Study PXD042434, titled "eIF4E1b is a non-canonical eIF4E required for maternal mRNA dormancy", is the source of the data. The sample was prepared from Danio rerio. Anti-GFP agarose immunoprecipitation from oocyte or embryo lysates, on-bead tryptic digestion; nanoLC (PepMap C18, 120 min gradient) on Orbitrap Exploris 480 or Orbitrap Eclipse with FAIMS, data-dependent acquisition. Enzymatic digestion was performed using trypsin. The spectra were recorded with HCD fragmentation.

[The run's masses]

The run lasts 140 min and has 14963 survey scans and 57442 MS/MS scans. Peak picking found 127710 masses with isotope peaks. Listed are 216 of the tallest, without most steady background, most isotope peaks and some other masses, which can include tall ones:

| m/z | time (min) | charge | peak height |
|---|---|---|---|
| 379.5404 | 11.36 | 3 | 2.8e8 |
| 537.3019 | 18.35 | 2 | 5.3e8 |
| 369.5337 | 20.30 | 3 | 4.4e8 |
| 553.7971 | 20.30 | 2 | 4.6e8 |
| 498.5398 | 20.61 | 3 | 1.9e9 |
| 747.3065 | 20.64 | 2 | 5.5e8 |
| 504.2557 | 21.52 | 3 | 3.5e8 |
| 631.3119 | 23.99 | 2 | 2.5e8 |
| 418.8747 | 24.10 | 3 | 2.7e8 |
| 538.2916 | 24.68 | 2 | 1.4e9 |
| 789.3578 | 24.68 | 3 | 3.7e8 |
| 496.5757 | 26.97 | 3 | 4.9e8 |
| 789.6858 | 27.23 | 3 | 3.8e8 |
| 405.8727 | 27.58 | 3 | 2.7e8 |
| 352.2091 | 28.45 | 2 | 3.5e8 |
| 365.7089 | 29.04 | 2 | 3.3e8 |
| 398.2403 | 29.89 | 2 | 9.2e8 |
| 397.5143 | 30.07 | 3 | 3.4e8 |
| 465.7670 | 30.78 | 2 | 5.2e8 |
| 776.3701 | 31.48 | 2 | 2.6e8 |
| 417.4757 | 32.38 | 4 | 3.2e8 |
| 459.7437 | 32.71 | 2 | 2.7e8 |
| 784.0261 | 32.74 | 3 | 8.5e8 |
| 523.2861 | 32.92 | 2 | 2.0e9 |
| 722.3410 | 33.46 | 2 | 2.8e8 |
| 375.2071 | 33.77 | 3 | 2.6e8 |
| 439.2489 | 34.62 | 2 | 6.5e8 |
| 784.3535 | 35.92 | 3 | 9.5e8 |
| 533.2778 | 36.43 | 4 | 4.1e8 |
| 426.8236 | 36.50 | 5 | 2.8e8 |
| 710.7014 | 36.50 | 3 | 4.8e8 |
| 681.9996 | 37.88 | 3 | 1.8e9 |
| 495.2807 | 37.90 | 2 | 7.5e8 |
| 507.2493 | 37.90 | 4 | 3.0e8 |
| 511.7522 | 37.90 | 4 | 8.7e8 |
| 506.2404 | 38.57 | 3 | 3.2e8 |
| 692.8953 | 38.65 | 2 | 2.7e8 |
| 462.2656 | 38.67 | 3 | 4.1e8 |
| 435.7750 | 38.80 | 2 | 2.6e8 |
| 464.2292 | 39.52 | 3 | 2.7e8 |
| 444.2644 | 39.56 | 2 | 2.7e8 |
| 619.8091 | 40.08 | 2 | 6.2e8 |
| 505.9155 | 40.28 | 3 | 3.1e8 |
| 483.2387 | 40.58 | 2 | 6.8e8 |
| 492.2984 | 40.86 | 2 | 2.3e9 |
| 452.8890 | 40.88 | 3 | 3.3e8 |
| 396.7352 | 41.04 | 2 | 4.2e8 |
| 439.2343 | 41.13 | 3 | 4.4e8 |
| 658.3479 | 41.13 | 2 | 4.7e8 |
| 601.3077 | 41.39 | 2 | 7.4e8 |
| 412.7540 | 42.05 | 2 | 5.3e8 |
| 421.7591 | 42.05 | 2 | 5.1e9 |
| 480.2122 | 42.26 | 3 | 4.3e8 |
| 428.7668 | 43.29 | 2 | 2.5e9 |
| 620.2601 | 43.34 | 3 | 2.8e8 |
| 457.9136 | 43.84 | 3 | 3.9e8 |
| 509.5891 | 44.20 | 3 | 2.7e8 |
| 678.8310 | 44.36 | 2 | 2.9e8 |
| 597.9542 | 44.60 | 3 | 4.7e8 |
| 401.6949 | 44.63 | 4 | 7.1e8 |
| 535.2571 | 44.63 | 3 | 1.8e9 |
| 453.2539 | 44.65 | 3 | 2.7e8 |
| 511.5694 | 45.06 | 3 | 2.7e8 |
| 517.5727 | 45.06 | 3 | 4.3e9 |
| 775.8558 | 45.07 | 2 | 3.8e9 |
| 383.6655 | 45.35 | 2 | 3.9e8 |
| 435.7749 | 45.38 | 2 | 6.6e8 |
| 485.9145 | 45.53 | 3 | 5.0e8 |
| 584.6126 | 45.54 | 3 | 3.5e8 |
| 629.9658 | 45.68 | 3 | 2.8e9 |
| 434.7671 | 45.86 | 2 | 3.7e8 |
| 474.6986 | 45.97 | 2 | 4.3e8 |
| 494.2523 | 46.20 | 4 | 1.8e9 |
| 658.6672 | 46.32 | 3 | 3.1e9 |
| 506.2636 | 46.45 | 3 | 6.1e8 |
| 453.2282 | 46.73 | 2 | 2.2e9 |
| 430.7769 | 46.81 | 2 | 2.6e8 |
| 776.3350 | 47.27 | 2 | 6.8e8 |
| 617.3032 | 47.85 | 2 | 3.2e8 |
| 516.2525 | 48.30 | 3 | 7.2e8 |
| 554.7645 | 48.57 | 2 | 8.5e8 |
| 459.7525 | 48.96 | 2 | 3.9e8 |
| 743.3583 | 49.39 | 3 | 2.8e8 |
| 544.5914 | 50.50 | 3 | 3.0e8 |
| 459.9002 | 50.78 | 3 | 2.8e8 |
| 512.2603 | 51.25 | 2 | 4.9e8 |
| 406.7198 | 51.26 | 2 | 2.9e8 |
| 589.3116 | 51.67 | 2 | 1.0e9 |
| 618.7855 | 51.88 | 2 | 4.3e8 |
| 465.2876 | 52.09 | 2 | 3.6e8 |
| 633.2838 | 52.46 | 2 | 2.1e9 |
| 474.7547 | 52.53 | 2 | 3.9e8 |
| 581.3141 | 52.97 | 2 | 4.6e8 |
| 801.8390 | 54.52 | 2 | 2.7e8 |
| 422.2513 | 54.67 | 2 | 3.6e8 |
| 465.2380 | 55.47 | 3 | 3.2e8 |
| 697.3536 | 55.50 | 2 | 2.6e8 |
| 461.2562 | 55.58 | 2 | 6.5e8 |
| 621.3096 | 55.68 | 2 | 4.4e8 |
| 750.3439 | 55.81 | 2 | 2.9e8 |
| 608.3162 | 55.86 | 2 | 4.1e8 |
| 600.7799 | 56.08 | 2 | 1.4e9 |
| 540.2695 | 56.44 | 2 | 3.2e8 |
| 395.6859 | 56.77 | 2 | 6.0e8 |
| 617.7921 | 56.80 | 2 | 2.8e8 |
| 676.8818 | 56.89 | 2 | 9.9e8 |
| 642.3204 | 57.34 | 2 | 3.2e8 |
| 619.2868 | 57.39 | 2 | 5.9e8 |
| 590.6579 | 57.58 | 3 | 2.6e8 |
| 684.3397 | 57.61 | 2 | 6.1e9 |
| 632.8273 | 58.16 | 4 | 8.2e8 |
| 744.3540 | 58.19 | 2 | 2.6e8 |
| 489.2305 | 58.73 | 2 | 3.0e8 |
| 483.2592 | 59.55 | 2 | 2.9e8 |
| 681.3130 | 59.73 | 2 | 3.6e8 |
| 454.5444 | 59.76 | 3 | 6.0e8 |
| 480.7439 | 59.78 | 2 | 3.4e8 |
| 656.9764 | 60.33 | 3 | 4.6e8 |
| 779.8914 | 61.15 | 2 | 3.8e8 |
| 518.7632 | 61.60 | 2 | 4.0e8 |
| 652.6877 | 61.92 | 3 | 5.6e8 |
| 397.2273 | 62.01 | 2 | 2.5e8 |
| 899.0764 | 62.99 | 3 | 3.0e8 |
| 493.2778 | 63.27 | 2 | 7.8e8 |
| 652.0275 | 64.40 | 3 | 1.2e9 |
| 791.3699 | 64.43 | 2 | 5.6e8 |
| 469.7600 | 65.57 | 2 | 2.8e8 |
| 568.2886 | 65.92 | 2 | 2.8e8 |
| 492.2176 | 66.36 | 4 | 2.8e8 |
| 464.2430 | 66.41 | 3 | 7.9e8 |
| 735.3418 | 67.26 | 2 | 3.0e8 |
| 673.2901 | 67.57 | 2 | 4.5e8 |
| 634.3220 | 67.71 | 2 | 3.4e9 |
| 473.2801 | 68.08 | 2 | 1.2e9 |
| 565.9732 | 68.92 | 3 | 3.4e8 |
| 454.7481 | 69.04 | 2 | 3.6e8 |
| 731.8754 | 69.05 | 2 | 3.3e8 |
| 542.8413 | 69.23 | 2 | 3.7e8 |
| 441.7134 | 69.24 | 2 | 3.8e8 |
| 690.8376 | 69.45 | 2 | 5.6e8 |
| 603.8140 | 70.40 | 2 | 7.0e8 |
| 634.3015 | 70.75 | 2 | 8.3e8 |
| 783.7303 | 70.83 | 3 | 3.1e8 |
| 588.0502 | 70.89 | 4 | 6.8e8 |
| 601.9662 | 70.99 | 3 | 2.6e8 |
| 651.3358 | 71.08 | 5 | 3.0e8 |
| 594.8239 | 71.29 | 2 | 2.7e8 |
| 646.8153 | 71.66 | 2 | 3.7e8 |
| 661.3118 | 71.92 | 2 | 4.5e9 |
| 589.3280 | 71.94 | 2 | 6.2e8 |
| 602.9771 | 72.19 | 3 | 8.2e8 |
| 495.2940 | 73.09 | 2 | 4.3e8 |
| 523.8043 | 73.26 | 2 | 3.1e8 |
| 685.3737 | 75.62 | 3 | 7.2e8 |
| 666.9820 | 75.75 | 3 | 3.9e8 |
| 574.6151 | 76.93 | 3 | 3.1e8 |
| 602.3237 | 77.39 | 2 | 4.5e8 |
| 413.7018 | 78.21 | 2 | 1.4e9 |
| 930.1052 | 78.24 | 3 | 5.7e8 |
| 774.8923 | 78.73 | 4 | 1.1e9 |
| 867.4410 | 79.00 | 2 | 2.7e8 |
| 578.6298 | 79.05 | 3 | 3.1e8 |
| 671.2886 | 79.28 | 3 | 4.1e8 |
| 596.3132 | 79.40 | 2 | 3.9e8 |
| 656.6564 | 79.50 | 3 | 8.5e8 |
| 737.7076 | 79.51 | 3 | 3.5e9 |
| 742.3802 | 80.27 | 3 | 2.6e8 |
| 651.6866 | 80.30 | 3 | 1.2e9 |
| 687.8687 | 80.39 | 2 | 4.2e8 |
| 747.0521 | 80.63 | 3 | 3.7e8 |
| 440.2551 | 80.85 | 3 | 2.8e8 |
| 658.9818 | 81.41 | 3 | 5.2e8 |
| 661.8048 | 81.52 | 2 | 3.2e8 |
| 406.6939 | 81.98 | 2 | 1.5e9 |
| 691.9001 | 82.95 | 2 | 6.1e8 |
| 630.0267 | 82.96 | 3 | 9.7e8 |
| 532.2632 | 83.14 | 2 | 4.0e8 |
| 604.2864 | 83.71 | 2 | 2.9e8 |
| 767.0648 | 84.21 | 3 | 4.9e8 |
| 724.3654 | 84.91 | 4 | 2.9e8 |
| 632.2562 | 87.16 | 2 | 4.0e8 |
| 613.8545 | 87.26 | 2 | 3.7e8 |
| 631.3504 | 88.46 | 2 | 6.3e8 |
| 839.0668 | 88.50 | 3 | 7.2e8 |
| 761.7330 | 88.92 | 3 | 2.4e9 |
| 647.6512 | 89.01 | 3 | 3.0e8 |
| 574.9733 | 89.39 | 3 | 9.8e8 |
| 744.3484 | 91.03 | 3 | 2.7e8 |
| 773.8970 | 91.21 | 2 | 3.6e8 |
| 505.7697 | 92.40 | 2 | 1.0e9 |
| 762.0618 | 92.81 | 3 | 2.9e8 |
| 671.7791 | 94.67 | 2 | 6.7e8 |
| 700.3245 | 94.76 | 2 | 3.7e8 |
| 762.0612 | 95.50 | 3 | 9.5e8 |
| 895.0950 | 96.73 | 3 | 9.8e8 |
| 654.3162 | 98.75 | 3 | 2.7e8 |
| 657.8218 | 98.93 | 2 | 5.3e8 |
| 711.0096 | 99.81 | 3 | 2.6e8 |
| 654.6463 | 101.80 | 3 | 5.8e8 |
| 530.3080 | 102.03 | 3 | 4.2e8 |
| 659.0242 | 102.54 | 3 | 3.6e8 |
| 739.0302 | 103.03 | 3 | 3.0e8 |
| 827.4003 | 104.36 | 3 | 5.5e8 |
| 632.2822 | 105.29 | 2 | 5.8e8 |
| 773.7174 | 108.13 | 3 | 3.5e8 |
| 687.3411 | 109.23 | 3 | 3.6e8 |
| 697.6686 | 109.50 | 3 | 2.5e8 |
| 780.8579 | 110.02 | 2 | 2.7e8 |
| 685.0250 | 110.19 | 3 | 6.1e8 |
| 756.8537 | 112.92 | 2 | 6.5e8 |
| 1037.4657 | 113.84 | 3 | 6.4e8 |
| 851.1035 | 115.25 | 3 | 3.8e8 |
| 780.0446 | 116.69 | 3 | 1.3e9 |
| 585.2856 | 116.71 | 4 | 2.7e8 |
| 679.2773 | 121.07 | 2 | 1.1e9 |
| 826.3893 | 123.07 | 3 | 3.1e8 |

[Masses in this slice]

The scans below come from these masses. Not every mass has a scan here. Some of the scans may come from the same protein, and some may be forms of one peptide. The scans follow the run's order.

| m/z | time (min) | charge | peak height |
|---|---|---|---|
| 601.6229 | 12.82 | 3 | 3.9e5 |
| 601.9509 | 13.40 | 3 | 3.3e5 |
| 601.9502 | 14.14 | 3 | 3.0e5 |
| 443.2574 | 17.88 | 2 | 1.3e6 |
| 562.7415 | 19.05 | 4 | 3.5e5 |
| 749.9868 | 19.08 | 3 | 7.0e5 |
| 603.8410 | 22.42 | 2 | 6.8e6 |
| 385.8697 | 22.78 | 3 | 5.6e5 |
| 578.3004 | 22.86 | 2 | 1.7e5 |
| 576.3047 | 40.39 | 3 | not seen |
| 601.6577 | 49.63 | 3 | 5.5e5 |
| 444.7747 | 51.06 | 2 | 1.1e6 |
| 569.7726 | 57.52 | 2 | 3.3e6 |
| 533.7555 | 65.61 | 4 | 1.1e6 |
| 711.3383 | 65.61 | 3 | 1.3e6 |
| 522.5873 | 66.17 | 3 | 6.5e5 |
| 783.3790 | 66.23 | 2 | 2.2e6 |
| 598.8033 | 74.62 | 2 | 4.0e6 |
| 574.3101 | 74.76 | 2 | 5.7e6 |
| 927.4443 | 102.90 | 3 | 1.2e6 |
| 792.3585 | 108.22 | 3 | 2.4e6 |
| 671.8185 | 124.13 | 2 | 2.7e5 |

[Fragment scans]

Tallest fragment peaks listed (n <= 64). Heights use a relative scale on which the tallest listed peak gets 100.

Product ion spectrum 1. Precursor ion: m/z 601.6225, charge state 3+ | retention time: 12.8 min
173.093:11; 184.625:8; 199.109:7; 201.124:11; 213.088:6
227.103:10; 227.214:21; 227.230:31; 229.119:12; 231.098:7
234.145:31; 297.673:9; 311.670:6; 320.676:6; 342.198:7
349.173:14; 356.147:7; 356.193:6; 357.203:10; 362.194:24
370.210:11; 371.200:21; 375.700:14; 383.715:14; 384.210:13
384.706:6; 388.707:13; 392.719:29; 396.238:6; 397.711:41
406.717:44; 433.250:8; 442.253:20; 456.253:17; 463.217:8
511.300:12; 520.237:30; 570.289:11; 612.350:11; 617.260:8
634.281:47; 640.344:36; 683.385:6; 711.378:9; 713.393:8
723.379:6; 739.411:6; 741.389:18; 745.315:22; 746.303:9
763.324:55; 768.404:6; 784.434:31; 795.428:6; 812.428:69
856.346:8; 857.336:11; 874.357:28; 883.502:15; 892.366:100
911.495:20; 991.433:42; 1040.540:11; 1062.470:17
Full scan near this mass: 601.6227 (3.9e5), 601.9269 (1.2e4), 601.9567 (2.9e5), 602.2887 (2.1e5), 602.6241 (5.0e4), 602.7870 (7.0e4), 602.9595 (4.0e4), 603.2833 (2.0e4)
Candidate sequences:
#1 RKPEETAVEENGNDSK, probability 0.99
From: Protein phosphatase 1G (ppm1g, F1QJE5)
Assigned peaks: internal TA = 173.09, internal PE-CO = 199.11, internal VE-CO = 201.12, internal ET-H2O = 213.09, internal PE = 227.10, internal VE = 229.12, internal ET = 231.10, y2 = 234.15, b5-H2O^2 = 311.67, b5^2 = 320.68, y3 = 349.17, internal PEE = 356.15, b6-H2O^2 = 362.19, b6^2 = 371.20, b7-H2O^2 = 397.71, b7^2 = 406.72, b8^2 = 456.25, y4 = 463.22, b4 = 511.30, y5 = 520.24, a5 = 612.35, y6-NH3 = 617.26, y6 = 634.28, b5 = 640.34, a6 = 713.39, b6-H2O = 723.38, b6 = 741.39, y7-H2O = 745.32, y7-NH3 = 746.30, y7 = 763.32, a7 = 784.43, b7 = 812.43, y8-H2O = 874.36, a8 = 883.50, y8 = 892.37, b8 = 911.50, y9 = 991.43, b9 = 1040.54, y10 = 1062.47

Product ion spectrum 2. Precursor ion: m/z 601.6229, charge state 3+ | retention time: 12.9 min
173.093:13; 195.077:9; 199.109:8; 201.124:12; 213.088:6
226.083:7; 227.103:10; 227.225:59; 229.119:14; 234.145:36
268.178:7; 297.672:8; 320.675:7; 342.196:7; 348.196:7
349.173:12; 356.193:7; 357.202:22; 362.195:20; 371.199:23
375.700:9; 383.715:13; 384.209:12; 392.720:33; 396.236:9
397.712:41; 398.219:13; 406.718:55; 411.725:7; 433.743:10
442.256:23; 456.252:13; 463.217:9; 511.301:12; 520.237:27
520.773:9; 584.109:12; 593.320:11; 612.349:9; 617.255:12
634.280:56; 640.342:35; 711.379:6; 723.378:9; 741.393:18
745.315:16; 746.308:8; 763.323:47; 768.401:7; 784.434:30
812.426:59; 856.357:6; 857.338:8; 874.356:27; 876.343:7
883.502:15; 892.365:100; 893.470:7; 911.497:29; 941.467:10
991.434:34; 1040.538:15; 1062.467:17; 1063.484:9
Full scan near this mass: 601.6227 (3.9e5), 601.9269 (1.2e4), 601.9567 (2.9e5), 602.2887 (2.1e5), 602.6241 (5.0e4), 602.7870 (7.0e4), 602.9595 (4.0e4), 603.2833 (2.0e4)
The same precursor as scan 1 and at about the same time. Recurring here: that scan's y3, y4, y5, y6, y7, y8, y9 and y10.
Candidate sequences:
#1 RKPEETAVEENGNDSK, probability 0.99
From: Protein phosphatase 1G (ppm1g, F1QJE5)
Assigned peaks: internal TA = 173.09, internal PE-CO = 199.11, internal VE-CO = 201.12, internal PE = 227.10, internal VE = 229.12, y2 = 234.15, b2-NH3 = 268.18, b5^2 = 320.68, y3 = 349.17, b6-H2O^2 = 362.20, b6^2 = 371.20, b7-H2O^2 = 397.71, b7^2 = 406.72, b8^2 = 456.25, y4 = 463.22, b4 = 511.30, y5 = 520.24, b9^2 = 520.77, a5 = 612.35, y6-NH3 = 617.26, y6 = 634.28, b5 = 640.34, b6-H2O = 723.38, b6 = 741.39, y7-H2O = 745.32, y7 = 763.32, a7 = 784.43, b7 = 812.43, y8-H2O = 874.36, a8 = 883.50, y8 = 892.37, b8 = 911.50, y9 = 991.43, b9 = 1040.54, y10 = 1062.47

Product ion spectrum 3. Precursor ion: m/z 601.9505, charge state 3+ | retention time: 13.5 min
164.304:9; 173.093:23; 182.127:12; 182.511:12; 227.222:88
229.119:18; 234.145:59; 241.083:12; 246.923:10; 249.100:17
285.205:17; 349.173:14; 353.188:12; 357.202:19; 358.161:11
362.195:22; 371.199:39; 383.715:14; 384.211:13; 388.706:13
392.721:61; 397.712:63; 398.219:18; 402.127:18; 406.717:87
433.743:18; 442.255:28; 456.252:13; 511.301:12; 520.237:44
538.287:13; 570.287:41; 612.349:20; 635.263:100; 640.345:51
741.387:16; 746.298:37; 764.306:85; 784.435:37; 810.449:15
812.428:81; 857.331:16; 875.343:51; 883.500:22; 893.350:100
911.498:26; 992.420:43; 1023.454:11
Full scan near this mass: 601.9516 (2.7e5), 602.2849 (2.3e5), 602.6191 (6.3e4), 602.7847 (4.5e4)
Compared with scan 2, this peptide measures about 0.98 Da heavier. Shared peaks include scan 2's b6^2, b7, b7^2, b8, b8^2, y2, y3 and y5. Moved by the same mass: that scan's y6 to 635.26, y7 to 764.31, y8 to 893.35, y9 to 992.42.
Candidate sequences:
#1 RKPEETAVEEN(deam)GNDSK, probability 0.98
From: Protein phosphatase 1G (ppm1g, F1QJE5)
Assigned peaks: internal TA = 173.09, internal VE = 229.12, y2 = 234.15, b2 = 285.21, y3 = 349.17, internal VEE = 358.16, b6-H2O^2 = 362.20, b6^2 = 371.20, b7-H2O^2 = 397.71, internal N(deam)GND = 402.13, b7^2 = 406.72, b8^2 = 456.25, b4 = 511.30, y5 = 520.24, a5 = 612.35, y6 = 635.26, b5 = 640.35, b6 = 741.39, y7-H2O = 746.30, y7 = 764.31, a7 = 784.44, b7 = 812.43, y8-H2O = 875.34, a8 = 883.50, y8 = 893.35, b8 = 911.50, y9 = 992.42

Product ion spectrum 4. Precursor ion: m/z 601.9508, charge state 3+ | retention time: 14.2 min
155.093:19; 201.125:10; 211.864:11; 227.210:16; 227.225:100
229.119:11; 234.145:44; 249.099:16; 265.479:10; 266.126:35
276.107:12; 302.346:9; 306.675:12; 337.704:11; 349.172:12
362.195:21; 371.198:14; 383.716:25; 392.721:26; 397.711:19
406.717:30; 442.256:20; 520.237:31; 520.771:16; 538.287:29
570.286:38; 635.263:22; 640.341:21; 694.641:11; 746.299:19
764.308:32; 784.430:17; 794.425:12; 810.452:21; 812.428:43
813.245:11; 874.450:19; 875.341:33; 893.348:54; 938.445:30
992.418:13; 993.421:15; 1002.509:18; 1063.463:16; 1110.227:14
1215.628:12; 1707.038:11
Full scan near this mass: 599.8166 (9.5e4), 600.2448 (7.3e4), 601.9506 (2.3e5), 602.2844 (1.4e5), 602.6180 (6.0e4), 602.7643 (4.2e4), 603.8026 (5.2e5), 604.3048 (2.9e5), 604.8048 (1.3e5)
The same precursor as scan 3. Shared peaks include that scan's b7^2, y2, y3, y5, y6, y7, y8 and y9.
Candidate sequences:
#1 RKPEETAVEEN(deam)GNDSK, probability 0.98
From: Protein phosphatase 1G (ppm1g, F1QJE5)
Assigned peaks: internal VE-CO = 201.13, internal VE = 229.12, y2 = 234.15, y3 = 349.17, b6-H2O^2 = 362.20, b6^2 = 371.20, b7-H2O^2 = 397.71, b7^2 = 406.72, y5 = 520.24, b9^2 = 520.77, y6 = 635.26, b5 = 640.34, y7-H2O = 746.30, y7 = 764.31, a7 = 784.43, b7 = 812.43, y8-H2O = 875.34, y8 = 893.35, y9 = 992.42, y9 isotope = 993.42, y10 = 1063.46

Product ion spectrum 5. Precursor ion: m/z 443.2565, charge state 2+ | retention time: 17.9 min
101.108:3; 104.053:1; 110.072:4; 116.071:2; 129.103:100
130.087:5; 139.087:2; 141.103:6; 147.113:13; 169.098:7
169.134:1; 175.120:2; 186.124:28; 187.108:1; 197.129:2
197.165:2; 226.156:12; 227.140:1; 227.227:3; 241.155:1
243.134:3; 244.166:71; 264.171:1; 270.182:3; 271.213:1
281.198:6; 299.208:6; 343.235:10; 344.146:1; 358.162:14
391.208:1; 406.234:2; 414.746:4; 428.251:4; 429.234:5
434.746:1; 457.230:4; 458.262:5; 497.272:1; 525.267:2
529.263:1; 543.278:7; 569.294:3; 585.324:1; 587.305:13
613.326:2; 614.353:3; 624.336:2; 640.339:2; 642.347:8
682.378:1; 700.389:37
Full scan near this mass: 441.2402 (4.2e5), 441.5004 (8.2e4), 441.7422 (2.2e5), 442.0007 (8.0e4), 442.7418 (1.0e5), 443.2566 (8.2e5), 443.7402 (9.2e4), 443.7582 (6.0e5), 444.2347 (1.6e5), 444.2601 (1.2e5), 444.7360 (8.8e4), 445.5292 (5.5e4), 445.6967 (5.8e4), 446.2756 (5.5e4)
Candidate sequences:
#1 GKLEDVPK, probability 0.99
From: Malectin (mlec, A9C3P0)
Assigned peaks: imm K = 101.11, y1-H2O = 129.10, y1-NH3 = 130.09, y1 = 147.11, b2-NH3 = 169.10, internal VP-CO = 169.13, b2 = 186.12, internal VP = 197.13, y2-H2O = 226.16, y2-NH3 = 227.14, internal LE = 243.13, y2 = 244.17, a3 = 271.21, b3-H2O = 281.20, b3 = 299.21, y3 = 343.24, internal EDV = 344.15, internal LED = 358.16, y7-NH3^2 = 406.23, y7^2 = 414.75, b4 = 428.25, p-NH3^2 = 434.75, internal LEDV = 457.23, y4 = 458.26, b5-H2O = 525.27, b5 = 543.28, y5-H2O = 569.29, y5 = 587.31, a6 = 614.35, b6-H2O = 624.34, b6 = 642.35, y6-H2O = 682.38, y6 = 700.39

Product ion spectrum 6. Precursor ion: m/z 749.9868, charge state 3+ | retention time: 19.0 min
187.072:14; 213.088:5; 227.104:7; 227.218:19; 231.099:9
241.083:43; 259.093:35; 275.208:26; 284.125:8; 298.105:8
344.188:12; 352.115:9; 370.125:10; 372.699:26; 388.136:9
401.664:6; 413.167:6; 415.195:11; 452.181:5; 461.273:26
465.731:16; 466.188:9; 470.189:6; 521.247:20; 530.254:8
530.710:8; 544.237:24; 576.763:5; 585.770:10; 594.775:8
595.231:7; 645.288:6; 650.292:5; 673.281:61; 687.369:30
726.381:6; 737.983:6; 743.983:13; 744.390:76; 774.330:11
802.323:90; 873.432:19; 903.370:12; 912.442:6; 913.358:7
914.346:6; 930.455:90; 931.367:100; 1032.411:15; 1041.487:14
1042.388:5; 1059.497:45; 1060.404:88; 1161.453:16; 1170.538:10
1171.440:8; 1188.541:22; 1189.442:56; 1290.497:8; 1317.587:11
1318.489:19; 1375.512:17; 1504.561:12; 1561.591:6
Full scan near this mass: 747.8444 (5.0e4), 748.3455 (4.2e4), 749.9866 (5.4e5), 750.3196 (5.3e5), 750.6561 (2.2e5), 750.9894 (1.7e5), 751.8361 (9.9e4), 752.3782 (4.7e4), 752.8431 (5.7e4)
Candidate sequences:
#1 REEEEEEEEEGEGPEGEKK, probability 0.99
From: Malectin (mlec, A9C3P0)
Assigned peaks: internal EG = 187.07, internal PE = 227.10, internal EE-CO = 231.10, internal EE-H2O = 241.08, internal EE = 259.09, y2 = 275.21, internal EGP = 284.13, y6^2 = 344.19, internal EEE-H2O = 370.13, y7^2 = 372.70, internal EEE = 388.14, b6^2 = 401.66, internal EGPE = 413.17, b3 = 415.20, y4 = 461.27, y9^2 = 465.73, b7^2 = 466.19, y10-H2O^2 = 521.25, y10^2 = 530.25, b8^2 = 530.71, b4 = 544.24, y11-H2O^2 = 585.77, y11^2 = 594.78, b9^2 = 595.23, a5 = 645.29, y12-H2O^2 = 650.29, b5 = 673.28, y6 = 687.37, y7-H2O = 726.38, p-H2O^3 = 743.98, y7 = 744.39, a6 = 774.33, b6 = 802.32, y8 = 873.43, a7 = 903.37, y9-H2O = 912.44, b7-H2O = 913.36, b7-NH3 = 914.35, y9 = 930.46, b7 = 931.37, a8 = 1032.41, y10-H2O = 1041.49, y10 = 1059.50, b8 = 1060.40, a9 = 1161.45, y11-H2O = 1170.54, b9-H2O = 1171.44, y11 = 1188.54, b9 = 1189.44, a10 = 1290.50, y12 = 1317.59, b10 = 1318.49, b11 = 1375.51, b12 = 1504.56, b13 = 1561.59

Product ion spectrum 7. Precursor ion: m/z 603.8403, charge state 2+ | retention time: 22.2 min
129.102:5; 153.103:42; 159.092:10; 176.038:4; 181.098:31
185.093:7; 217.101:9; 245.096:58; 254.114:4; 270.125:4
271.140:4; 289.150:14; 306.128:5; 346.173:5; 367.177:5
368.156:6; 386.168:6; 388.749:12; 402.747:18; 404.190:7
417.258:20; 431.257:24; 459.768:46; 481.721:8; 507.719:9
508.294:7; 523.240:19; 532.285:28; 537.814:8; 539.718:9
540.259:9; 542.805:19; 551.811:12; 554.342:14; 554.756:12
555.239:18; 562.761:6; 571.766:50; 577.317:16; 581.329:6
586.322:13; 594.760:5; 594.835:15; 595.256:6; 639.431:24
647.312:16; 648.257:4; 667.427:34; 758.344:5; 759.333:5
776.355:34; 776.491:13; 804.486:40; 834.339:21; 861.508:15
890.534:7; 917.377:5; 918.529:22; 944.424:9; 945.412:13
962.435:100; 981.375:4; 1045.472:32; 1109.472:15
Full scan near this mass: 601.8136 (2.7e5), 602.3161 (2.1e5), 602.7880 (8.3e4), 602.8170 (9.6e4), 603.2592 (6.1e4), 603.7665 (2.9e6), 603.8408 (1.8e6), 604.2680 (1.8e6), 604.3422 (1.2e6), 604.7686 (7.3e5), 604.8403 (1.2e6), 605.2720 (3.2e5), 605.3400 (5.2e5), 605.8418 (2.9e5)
Candidate sequences: unassigned

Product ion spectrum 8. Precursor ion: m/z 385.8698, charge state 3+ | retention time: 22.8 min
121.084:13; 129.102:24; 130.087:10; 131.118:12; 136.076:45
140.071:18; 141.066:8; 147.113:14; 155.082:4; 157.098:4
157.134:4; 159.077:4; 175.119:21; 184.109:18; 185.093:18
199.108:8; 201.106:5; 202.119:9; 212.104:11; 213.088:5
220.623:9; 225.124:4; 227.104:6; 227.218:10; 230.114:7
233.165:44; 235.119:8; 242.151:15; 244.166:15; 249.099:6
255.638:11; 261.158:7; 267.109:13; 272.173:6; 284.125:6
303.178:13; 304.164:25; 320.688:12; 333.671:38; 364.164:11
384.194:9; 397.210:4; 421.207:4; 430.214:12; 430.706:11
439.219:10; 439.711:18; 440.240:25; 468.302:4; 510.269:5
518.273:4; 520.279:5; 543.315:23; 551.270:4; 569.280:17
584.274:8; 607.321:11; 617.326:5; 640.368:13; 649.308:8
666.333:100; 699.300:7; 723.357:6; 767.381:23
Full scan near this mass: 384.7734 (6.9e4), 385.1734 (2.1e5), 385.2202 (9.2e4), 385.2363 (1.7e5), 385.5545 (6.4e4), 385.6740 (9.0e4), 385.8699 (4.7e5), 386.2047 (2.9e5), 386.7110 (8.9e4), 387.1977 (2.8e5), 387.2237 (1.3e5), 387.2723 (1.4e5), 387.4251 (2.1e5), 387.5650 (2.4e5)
Candidate sequences:
#1 FLQTPEHQR, probability 0.99
From: Protein PAT1 homolog 1 (patl1, A2RRV3)
Assigned peaks: y1 = 175.12, internal TP = 199.11, internal QT-CO = 202.12, internal QT-H2O = 212.10, y3^2 = 220.62, internal PE = 227.10, internal QT = 230.11, a2 = 233.17, internal LQ = 242.15, internal EH-H2O = 249.10, b2 = 261.16, internal EH = 267.11, y2 = 303.18, y5^2 = 333.67, internal PEH = 364.16, y6^2 = 384.19, y7-H2O^2 = 439.22, y7-NH3^2 = 439.71, y3 = 440.24, y4-H2O = 551.27, y4 = 569.28, y5-NH3 = 649.31, y5 = 666.33, y6 = 767.38

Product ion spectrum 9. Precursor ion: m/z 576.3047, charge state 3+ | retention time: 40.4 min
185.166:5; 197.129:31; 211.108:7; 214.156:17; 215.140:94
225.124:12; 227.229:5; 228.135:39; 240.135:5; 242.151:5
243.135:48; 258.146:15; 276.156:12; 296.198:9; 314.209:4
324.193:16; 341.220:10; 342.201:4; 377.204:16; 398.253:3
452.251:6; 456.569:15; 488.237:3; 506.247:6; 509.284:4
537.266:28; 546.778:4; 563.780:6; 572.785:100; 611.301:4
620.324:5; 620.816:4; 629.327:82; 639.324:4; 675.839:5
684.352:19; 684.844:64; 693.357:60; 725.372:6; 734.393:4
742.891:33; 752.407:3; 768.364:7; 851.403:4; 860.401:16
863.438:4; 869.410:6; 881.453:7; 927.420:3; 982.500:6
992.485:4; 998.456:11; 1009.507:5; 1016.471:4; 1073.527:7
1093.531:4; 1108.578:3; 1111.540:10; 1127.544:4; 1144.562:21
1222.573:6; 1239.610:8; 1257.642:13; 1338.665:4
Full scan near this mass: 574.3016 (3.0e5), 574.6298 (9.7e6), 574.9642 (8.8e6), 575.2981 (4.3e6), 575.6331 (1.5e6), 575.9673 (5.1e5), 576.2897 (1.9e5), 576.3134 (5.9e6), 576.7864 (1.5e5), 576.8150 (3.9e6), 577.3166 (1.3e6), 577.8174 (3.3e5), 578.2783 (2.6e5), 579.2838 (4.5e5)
Candidate sequences:
#1 ELVQIAGRPQEETEK, probability 0.99
From: Protein phosphatase 1G (ppm1g, F1QJE5)
Assigned peaks: internal QI-CO = 214.16, a2 = 215.14, b2-H2O = 225.12, internal VQ = 228.14, internal QI = 242.15, b2 = 243.14, y2-H2O = 258.15, y2 = 276.16, a3 = 314.21, b3-H2O = 324.19, internal LVQ = 341.22, b3 = 342.20, y3 = 377.20, internal IAGR = 398.25, b4-H2O = 452.25, y4-H2O = 488.24, y4 = 506.25, y9^2 = 537.27, y10-H2O^2 = 563.78, y10^2 = 572.79, y11-H2O^2 = 620.32, y11-NH3^2 = 620.82, y11^2 = 629.33, y12-H2O^2 = 684.35, y12-NH3^2 = 684.84, y12^2 = 693.36, y13^2 = 742.89, y7 = 860.40, y9 = 1073.53, y10-NH3 = 1127.54, y10 = 1144.56, y11 = 1257.64

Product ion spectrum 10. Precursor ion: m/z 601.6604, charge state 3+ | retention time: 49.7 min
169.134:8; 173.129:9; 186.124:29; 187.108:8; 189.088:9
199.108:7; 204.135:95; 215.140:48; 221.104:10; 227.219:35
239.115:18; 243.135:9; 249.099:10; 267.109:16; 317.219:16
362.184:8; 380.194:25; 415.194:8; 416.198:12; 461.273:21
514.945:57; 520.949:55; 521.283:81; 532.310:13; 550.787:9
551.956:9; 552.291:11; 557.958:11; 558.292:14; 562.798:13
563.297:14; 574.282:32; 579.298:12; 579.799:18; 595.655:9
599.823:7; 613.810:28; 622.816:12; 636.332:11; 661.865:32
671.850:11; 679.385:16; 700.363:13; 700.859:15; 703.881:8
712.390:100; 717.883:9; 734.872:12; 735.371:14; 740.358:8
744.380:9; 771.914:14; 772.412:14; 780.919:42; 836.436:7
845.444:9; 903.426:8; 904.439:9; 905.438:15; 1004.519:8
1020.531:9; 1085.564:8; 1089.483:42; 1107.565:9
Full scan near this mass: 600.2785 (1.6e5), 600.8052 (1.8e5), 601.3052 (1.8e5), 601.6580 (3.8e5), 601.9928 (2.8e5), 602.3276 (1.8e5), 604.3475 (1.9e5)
Candidate sequences:
#1 LEHTYRPVQFAGSLGK, probability 0.99
From: Protein PAT1 homolog 1 (patl1, A2RRV3)
Assigned peaks: y2-H2O = 186.12, y2-NH3 = 187.11, y2 = 204.14, a2 = 215.14, internal HT-H2O = 221.10, internal HT = 239.12, b2 = 243.14, internal EH-H2O = 249.10, internal EH = 267.11, y3 = 317.22, b3-H2O = 362.18, b3 = 380.19, y5 = 461.27, y14^3 = 520.95, y14^3 isotope = 521.28, y6 = 532.31, b9^2 = 562.80, b9^2 isotope = 563.30, p-H2O^3 = 595.66, b10^2 = 636.33, y12^2 = 661.87, b11^2 = 671.85, y7 = 679.39, b12^2 = 700.36, b12^2 isotope = 700.86, y13-NH3^2 = 703.88, y13^2 = 712.39, b13-H2O^2 = 734.87, b13-NH3^2 = 735.37, y14-H2O^2 = 771.91, y14-NH3^2 = 772.41, y14^2 = 780.92, y15-H2O^2 = 836.44, y15^2 = 845.44, b9-NH3 = 1107.57

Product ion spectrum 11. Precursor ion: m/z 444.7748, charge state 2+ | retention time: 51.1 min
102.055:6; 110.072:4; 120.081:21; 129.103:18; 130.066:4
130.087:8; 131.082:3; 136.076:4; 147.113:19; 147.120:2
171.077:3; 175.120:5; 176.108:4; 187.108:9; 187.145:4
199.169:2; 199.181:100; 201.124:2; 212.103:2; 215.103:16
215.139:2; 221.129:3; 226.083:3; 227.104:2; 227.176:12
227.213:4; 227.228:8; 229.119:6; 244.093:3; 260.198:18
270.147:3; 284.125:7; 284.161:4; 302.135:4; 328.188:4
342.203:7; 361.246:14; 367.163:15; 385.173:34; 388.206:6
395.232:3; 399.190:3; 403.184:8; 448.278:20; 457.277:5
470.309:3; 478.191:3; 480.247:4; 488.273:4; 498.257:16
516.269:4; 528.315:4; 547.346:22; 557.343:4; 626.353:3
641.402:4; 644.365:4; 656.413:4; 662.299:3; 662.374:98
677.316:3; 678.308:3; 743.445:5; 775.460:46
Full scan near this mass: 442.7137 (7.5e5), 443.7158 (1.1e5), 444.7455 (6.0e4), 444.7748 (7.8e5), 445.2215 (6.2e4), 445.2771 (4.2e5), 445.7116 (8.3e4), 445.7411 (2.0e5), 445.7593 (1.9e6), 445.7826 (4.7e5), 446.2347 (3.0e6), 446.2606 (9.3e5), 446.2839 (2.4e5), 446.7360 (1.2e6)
Candidate sequences:
#1 IIDVSTIK, probability 0.99
From: Oligoribonuclease, mitochondrial (smfn, F1QNX9)
Assigned peaks: y1-H2O = 129.10, y1-NH3 = 130.09, y1 = 147.11, internal VS = 187.11, internal TI-CO = 187.15, a2 = 199.18, internal ID-CO = 201.12, internal DV = 215.10, internal TI = 215.14, b2 = 227.18, internal ID = 229.12, y2 = 260.20, internal DVS-H2O = 284.13, internal DVS = 302.14, internal IDV = 328.19, b3 = 342.20, y3 = 361.25, internal DVST = 403.18, y4 = 448.28, y5 = 547.35, y6-H2O = 644.37, y6 = 662.37, y7 = 775.46
Probable second peptide in the scan: FSVSPVVR (2+, m/z 445.76): y1 = 175.12, y4 = 470.31, y5 = 557.34, y6 = 656.41, y7 = 743.45

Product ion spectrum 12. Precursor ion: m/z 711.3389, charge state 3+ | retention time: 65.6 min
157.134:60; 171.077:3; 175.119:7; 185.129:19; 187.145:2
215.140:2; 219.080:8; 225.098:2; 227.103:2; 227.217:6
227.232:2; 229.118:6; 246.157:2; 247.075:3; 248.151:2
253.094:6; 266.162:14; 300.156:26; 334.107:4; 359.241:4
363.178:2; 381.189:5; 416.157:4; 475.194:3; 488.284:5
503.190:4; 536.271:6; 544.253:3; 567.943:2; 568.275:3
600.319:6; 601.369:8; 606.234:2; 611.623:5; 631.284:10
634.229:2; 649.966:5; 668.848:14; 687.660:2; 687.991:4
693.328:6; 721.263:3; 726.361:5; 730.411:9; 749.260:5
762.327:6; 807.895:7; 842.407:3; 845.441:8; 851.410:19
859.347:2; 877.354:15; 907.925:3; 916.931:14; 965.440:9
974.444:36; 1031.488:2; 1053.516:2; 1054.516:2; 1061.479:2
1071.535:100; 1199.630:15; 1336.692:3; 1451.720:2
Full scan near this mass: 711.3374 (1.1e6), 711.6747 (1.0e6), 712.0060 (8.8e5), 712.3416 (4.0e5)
Candidate sequences:
#1 ALDMSYDHKPEDELELAR, probability 0.99
From: Protein phosphatase 1G (ppm1g, F1QJE5)
Assigned peaks: a2 = 157.13, y1 = 175.12, b2 = 185.13, internal MS = 219.08, internal DH-CO = 225.10, internal PE = 227.10, internal LD = 229.12, y2 = 246.16, internal DM = 247.08, internal DH = 253.09, internal HK = 266.16, b3 = 300.16, internal DMS = 334.11, y3 = 359.24, internal DHK = 381.19, internal YDH = 416.16, y4 = 488.28, internal SYDH = 503.19, y9^2 = 536.27, internal YDHK = 544.25, y10^2 = 600.32, y5 = 601.37, y15^3 = 611.62, y16^3 = 649.97, y11^2 = 668.85, y17^3 = 687.66, y17^3 isotope = 687.99, y12^2 = 726.36, y6 = 730.41, y13^2 = 807.90, y14-H2O^2 = 842.41, y7 = 845.44, y14^2 = 851.41, y15-H2O^2 = 907.93, y15^2 = 916.93, y16-H2O^2 = 965.44, y16^2 = 974.44, y9-H2O = 1053.52, y9-NH3 = 1054.52, b9 = 1061.48, y9 = 1071.54, y10 = 1199.63, y11 = 1336.69, y12 = 1451.72

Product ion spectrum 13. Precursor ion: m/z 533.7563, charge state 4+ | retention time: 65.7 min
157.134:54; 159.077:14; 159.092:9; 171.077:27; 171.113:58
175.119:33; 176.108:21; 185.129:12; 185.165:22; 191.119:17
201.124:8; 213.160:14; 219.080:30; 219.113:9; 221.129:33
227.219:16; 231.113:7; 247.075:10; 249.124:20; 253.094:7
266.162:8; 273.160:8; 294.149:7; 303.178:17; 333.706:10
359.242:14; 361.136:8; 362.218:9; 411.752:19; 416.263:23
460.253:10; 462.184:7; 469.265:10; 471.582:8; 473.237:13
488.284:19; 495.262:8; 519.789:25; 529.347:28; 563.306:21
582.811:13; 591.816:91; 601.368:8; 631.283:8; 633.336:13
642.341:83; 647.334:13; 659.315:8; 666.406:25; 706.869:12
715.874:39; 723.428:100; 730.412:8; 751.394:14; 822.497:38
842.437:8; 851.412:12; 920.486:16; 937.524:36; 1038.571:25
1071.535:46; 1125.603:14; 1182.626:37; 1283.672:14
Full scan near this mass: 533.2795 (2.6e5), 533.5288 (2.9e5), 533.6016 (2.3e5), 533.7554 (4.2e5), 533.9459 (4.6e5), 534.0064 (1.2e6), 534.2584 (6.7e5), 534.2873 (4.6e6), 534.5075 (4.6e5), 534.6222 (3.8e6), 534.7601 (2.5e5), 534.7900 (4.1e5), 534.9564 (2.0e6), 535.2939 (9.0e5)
Same neutral mass as scan 12, in a different charge state and at about the same time. Shared peaks include that scan's b2, y1, y3, y4, y5, y6, y9 and y14^2.
Candidate sequences:
#1 ALDMSYDHKPEDELELAR, probability 0.90
From: Protein phosphatase 1G (ppm1g, F1QJE5)
Assigned peaks: a2 = 157.13, y1 = 175.12, b2 = 185.13, y3 = 359.24, y4 = 488.28, y5 = 601.37, y6 = 730.41, y14^2 = 851.41, y9 = 1071.54
Probable second peptide in the scan: VAFTGSTDVGHLIQR (3+, m/z 534.29): b2 = 171.11, y2 = 303.18, y3 = 416.26, y4 = 529.35, y5 = 666.41, y6 = 723.43, y7 = 822.50, y8 = 937.52, y9 = 1038.57, y10 = 1125.60, y11 = 1182.63, y12 = 1283.67

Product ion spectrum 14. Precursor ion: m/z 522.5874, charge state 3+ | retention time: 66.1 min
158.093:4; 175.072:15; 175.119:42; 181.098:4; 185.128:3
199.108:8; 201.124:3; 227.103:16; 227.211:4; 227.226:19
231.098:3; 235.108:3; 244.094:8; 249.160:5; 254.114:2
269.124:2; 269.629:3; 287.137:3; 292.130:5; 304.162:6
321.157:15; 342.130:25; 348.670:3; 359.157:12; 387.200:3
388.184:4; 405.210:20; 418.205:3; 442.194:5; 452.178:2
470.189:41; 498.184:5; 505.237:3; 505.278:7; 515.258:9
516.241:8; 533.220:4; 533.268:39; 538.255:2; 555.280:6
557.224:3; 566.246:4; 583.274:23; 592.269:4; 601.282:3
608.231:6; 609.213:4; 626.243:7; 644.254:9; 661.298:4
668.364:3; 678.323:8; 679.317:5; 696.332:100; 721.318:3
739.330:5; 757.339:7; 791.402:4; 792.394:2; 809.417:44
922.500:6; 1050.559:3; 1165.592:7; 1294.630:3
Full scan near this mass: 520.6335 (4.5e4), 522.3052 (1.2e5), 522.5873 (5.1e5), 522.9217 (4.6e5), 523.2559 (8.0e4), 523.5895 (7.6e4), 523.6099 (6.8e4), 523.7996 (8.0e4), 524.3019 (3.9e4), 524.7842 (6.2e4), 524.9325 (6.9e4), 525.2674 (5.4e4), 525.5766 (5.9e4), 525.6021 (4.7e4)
Candidate sequences:
#1 SSPEDQILYQTER, probability 0.99
From: Malectin (mlec, A9C3P0)
Assigned peaks: y1-NH3 = 158.09, b2 = 175.07, y1 = 175.12, internal PE-CO = 199.11, internal PE = 227.10, internal TE = 231.10, internal DQ = 244.09, b3-H2O = 254.11, y2-NH3 = 287.14, internal YQ = 292.13, y2 = 304.16, internal PED = 342.13, y5^2 = 348.67, internal QTE = 359.16, y3-H2O = 387.20, y3-NH3 = 388.18, y3 = 405.21, internal PEDQ = 470.19, b5-H2O = 498.18, y4-H2O = 515.26, y4-NH3 = 516.24, y4 = 533.27, internal PEDQI = 583.27, b6-H2O = 626.24, b6 = 644.25, y5-H2O = 678.32, y5 = 696.33, b7-H2O = 739.33, b7 = 757.34, y6-H2O = 791.40, y6-NH3 = 792.39, y6 = 809.42, y7 = 922.50, y8 = 1050.56, y9 = 1165.59, y10 = 1294.63

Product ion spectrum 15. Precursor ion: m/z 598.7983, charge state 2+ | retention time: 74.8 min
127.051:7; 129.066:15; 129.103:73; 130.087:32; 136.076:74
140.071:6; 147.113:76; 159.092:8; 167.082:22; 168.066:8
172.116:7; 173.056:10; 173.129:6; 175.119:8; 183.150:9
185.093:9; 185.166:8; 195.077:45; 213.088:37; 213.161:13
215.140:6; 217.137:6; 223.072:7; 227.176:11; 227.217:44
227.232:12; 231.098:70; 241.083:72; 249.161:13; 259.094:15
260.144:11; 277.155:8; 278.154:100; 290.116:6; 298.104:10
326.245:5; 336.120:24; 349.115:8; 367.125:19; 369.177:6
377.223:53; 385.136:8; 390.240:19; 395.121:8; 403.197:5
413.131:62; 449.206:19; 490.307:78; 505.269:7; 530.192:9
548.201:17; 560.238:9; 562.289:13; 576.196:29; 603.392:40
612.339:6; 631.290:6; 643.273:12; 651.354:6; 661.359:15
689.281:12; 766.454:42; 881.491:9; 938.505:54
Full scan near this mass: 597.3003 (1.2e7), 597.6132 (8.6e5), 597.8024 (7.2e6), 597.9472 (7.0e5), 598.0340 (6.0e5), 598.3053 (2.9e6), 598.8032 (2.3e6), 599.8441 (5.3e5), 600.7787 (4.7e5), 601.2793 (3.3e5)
Candidate sequences:
#1 EEGDYILVMK, probability 0.99
From: Malectin (mlec, A9C3P0)
Assigned peaks: y1-H2O = 129.10, y1-NH3 = 130.09, imm Y = 136.08, y1 = 147.11, internal GD = 173.06, internal LV-CO = 185.17, internal LV = 213.16, internal IL = 227.18, a2 = 231.10, b2-H2O = 241.08, internal YI-CO = 249.16, b2 = 259.09, y2-H2O = 260.14, internal YI = 277.16, y2 = 278.15, b3-H2O = 298.10, internal ILV = 326.25, internal GDY = 336.12, y3 = 377.22, internal YIL = 390.24, b4-H2O = 413.13, internal GDYI = 449.21, y4 = 490.31, internal DYIL = 505.27, b5-H2O = 576.20, y5 = 603.39, b6-H2O = 689.28, y6 = 766.45, y7 = 881.49, y8 = 938.51

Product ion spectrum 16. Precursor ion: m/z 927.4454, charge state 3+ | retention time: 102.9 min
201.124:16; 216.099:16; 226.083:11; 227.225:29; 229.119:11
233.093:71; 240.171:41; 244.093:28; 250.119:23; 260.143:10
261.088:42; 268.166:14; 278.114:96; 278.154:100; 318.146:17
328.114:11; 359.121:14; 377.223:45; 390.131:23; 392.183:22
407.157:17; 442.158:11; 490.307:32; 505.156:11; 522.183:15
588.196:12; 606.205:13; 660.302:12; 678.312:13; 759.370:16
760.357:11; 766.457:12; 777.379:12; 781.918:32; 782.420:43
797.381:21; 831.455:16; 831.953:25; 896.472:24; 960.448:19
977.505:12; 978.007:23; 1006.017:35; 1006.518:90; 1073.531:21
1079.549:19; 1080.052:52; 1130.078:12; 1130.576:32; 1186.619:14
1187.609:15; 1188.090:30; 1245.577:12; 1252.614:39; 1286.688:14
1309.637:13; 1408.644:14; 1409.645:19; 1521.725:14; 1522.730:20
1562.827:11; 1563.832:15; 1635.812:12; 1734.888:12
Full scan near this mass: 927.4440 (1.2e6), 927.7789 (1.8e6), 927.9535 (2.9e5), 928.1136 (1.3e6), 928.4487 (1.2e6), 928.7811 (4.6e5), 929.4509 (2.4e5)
Against scan 15, the neutral mass is about 1583.73 Da heavier. Shared peaks include scan 15's y2, y3, y4 and y6.
Candidate sequences:
#1 YNEDTFGYEVPIREEGDYILVMK, probability 0.99
From: Malectin (mlec, A9C3P0)
Assigned peaks: a2 = 250.12, y2-H2O = 260.14, b2-NH3 = 261.09, b2 = 278.11, y2 = 278.15, internal NED = 359.12, y3 = 377.22, b3-NH3 = 390.13, internal YEV = 392.18, b3 = 407.16, y4 = 490.31, b4-NH3 = 505.16, b4 = 522.18, b5-NH3 = 606.21, y6 = 766.46, y13^2 = 781.92, y13^2 isotope = 782.42, y14^2 = 831.46, y14^2 isotope = 831.95, y16^2 = 977.51, y16^2 isotope = 978.01, y17^2 = 1006.02, y18^2 = 1079.55, y19^2 = 1130.08, y19^2 isotope = 1130.58, y13 = 1562.83, y13 isotope = 1563.83

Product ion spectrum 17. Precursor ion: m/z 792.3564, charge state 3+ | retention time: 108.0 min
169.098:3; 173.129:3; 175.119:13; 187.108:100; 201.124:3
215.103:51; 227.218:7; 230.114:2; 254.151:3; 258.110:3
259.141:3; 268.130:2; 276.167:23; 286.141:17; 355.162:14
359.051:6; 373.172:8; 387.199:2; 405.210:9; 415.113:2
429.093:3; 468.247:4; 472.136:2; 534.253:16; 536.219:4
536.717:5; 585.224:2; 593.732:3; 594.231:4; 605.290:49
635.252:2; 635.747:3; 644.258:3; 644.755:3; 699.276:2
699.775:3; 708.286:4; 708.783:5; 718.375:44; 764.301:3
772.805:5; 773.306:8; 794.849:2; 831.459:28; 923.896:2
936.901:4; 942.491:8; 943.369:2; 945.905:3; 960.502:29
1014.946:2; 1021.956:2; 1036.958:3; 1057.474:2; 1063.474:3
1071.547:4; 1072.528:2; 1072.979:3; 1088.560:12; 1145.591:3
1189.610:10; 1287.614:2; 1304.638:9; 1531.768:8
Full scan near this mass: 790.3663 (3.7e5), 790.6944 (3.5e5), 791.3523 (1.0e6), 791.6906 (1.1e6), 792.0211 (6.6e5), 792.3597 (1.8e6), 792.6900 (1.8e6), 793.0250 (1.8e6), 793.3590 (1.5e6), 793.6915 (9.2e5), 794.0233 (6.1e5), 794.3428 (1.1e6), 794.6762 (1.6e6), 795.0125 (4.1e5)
Candidate sequences: no confident match

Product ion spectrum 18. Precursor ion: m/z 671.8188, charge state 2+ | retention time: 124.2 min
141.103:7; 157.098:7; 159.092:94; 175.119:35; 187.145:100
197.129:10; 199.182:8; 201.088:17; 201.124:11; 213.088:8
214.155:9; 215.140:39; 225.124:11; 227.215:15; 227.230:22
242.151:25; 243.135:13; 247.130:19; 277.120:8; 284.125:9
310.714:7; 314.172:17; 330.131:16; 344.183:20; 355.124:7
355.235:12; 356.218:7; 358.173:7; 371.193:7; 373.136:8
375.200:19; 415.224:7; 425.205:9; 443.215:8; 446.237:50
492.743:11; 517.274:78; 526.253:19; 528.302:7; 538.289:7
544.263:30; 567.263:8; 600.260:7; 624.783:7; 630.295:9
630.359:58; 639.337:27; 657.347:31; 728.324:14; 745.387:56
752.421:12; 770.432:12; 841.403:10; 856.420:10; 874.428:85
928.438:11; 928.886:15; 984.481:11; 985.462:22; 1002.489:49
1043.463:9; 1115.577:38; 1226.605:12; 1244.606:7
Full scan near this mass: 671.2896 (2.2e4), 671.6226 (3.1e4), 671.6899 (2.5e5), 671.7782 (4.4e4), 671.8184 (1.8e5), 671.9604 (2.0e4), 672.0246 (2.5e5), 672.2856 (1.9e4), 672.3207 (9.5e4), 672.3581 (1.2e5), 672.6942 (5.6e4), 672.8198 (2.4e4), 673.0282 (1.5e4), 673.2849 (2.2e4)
Candidate sequences: no peptide assigned
Some peaks fit a peptide that may have been co-isolated: TLEAELLQLQEDLAAAER (3+, m/z 671.69): y1 = 175.12, b2 = 215.14, b3 = 344.18, y3 = 375.20, y4 = 446.24, y5 = 517.27, b5 = 544.26, y6 = 630.36, b6 = 657.35, y7 = 745.39, b7 = 770.43, y8 = 874.43, y9 = 1002.49, y10 = 1115.58

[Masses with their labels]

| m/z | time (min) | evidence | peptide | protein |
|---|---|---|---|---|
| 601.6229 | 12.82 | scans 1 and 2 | RKPEETAVEENGNDSK | ppm1g |
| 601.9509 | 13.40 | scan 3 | RKPEETAVEEN(deam)GNDSK | ppm1g |
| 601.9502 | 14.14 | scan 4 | RKPEETAVEEN(deam)GNDSK | ppm1g |
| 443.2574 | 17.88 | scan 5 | GKLEDVPK | mlec |
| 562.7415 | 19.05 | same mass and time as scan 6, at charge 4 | REEEEEEEEEGEGPEGEKK | mlec |
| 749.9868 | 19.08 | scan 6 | REEEEEEEEEGEGPEGEKK | mlec |
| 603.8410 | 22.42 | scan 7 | not assigned | - |
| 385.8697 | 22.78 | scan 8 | FLQTPEHQR | patl1 |
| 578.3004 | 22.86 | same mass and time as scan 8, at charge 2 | FLQTPEHQR | patl1 |
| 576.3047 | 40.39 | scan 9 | ELVQIAGRPQEETEK | ppm1g |
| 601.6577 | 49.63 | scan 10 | LEHTYRPVQFAGSLGK | patl1 |
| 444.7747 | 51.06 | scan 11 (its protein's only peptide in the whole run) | IIDVSTIK | smfn (rests on one peptide) |
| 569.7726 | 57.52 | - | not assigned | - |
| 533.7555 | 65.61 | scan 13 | ALDMSYDHKPEDELELAR | ppm1g |
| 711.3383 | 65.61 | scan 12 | ALDMSYDHKPEDELELAR | ppm1g |
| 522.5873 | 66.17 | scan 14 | SSPEDQILYQTER | mlec |
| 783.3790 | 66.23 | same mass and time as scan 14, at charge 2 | SSPEDQILYQTER | mlec |
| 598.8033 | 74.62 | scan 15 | EEGDYILVMK | mlec |
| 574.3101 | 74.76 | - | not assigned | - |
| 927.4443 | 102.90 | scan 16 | YNEDTFGYEVPIREEGDYILVMK | mlec |
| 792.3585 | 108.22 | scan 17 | not assigned | - |
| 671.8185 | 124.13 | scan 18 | not assigned | - |

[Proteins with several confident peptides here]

- Scans 1, 2, 3, 4, 9, 12 and 13: 3 peptides of Protein phosphatase 1G (ppm1g, F1QJE5). These scans cover residues 110-124, 358-375 and 517-532 of its 537 residues.
- Scans 5, 6, 14, 15 and 16: 5 peptides of Malectin (mlec, A9C3P0). These scans cover residues 80-115, 202-209 and 219-237 of its 285 residues.
- Scans 8 and 10: 2 peptides of Protein PAT1 homolog 1 (patl1, A2RRV3). These scans cover residues 475-490 and 549-557 of its 765 residues.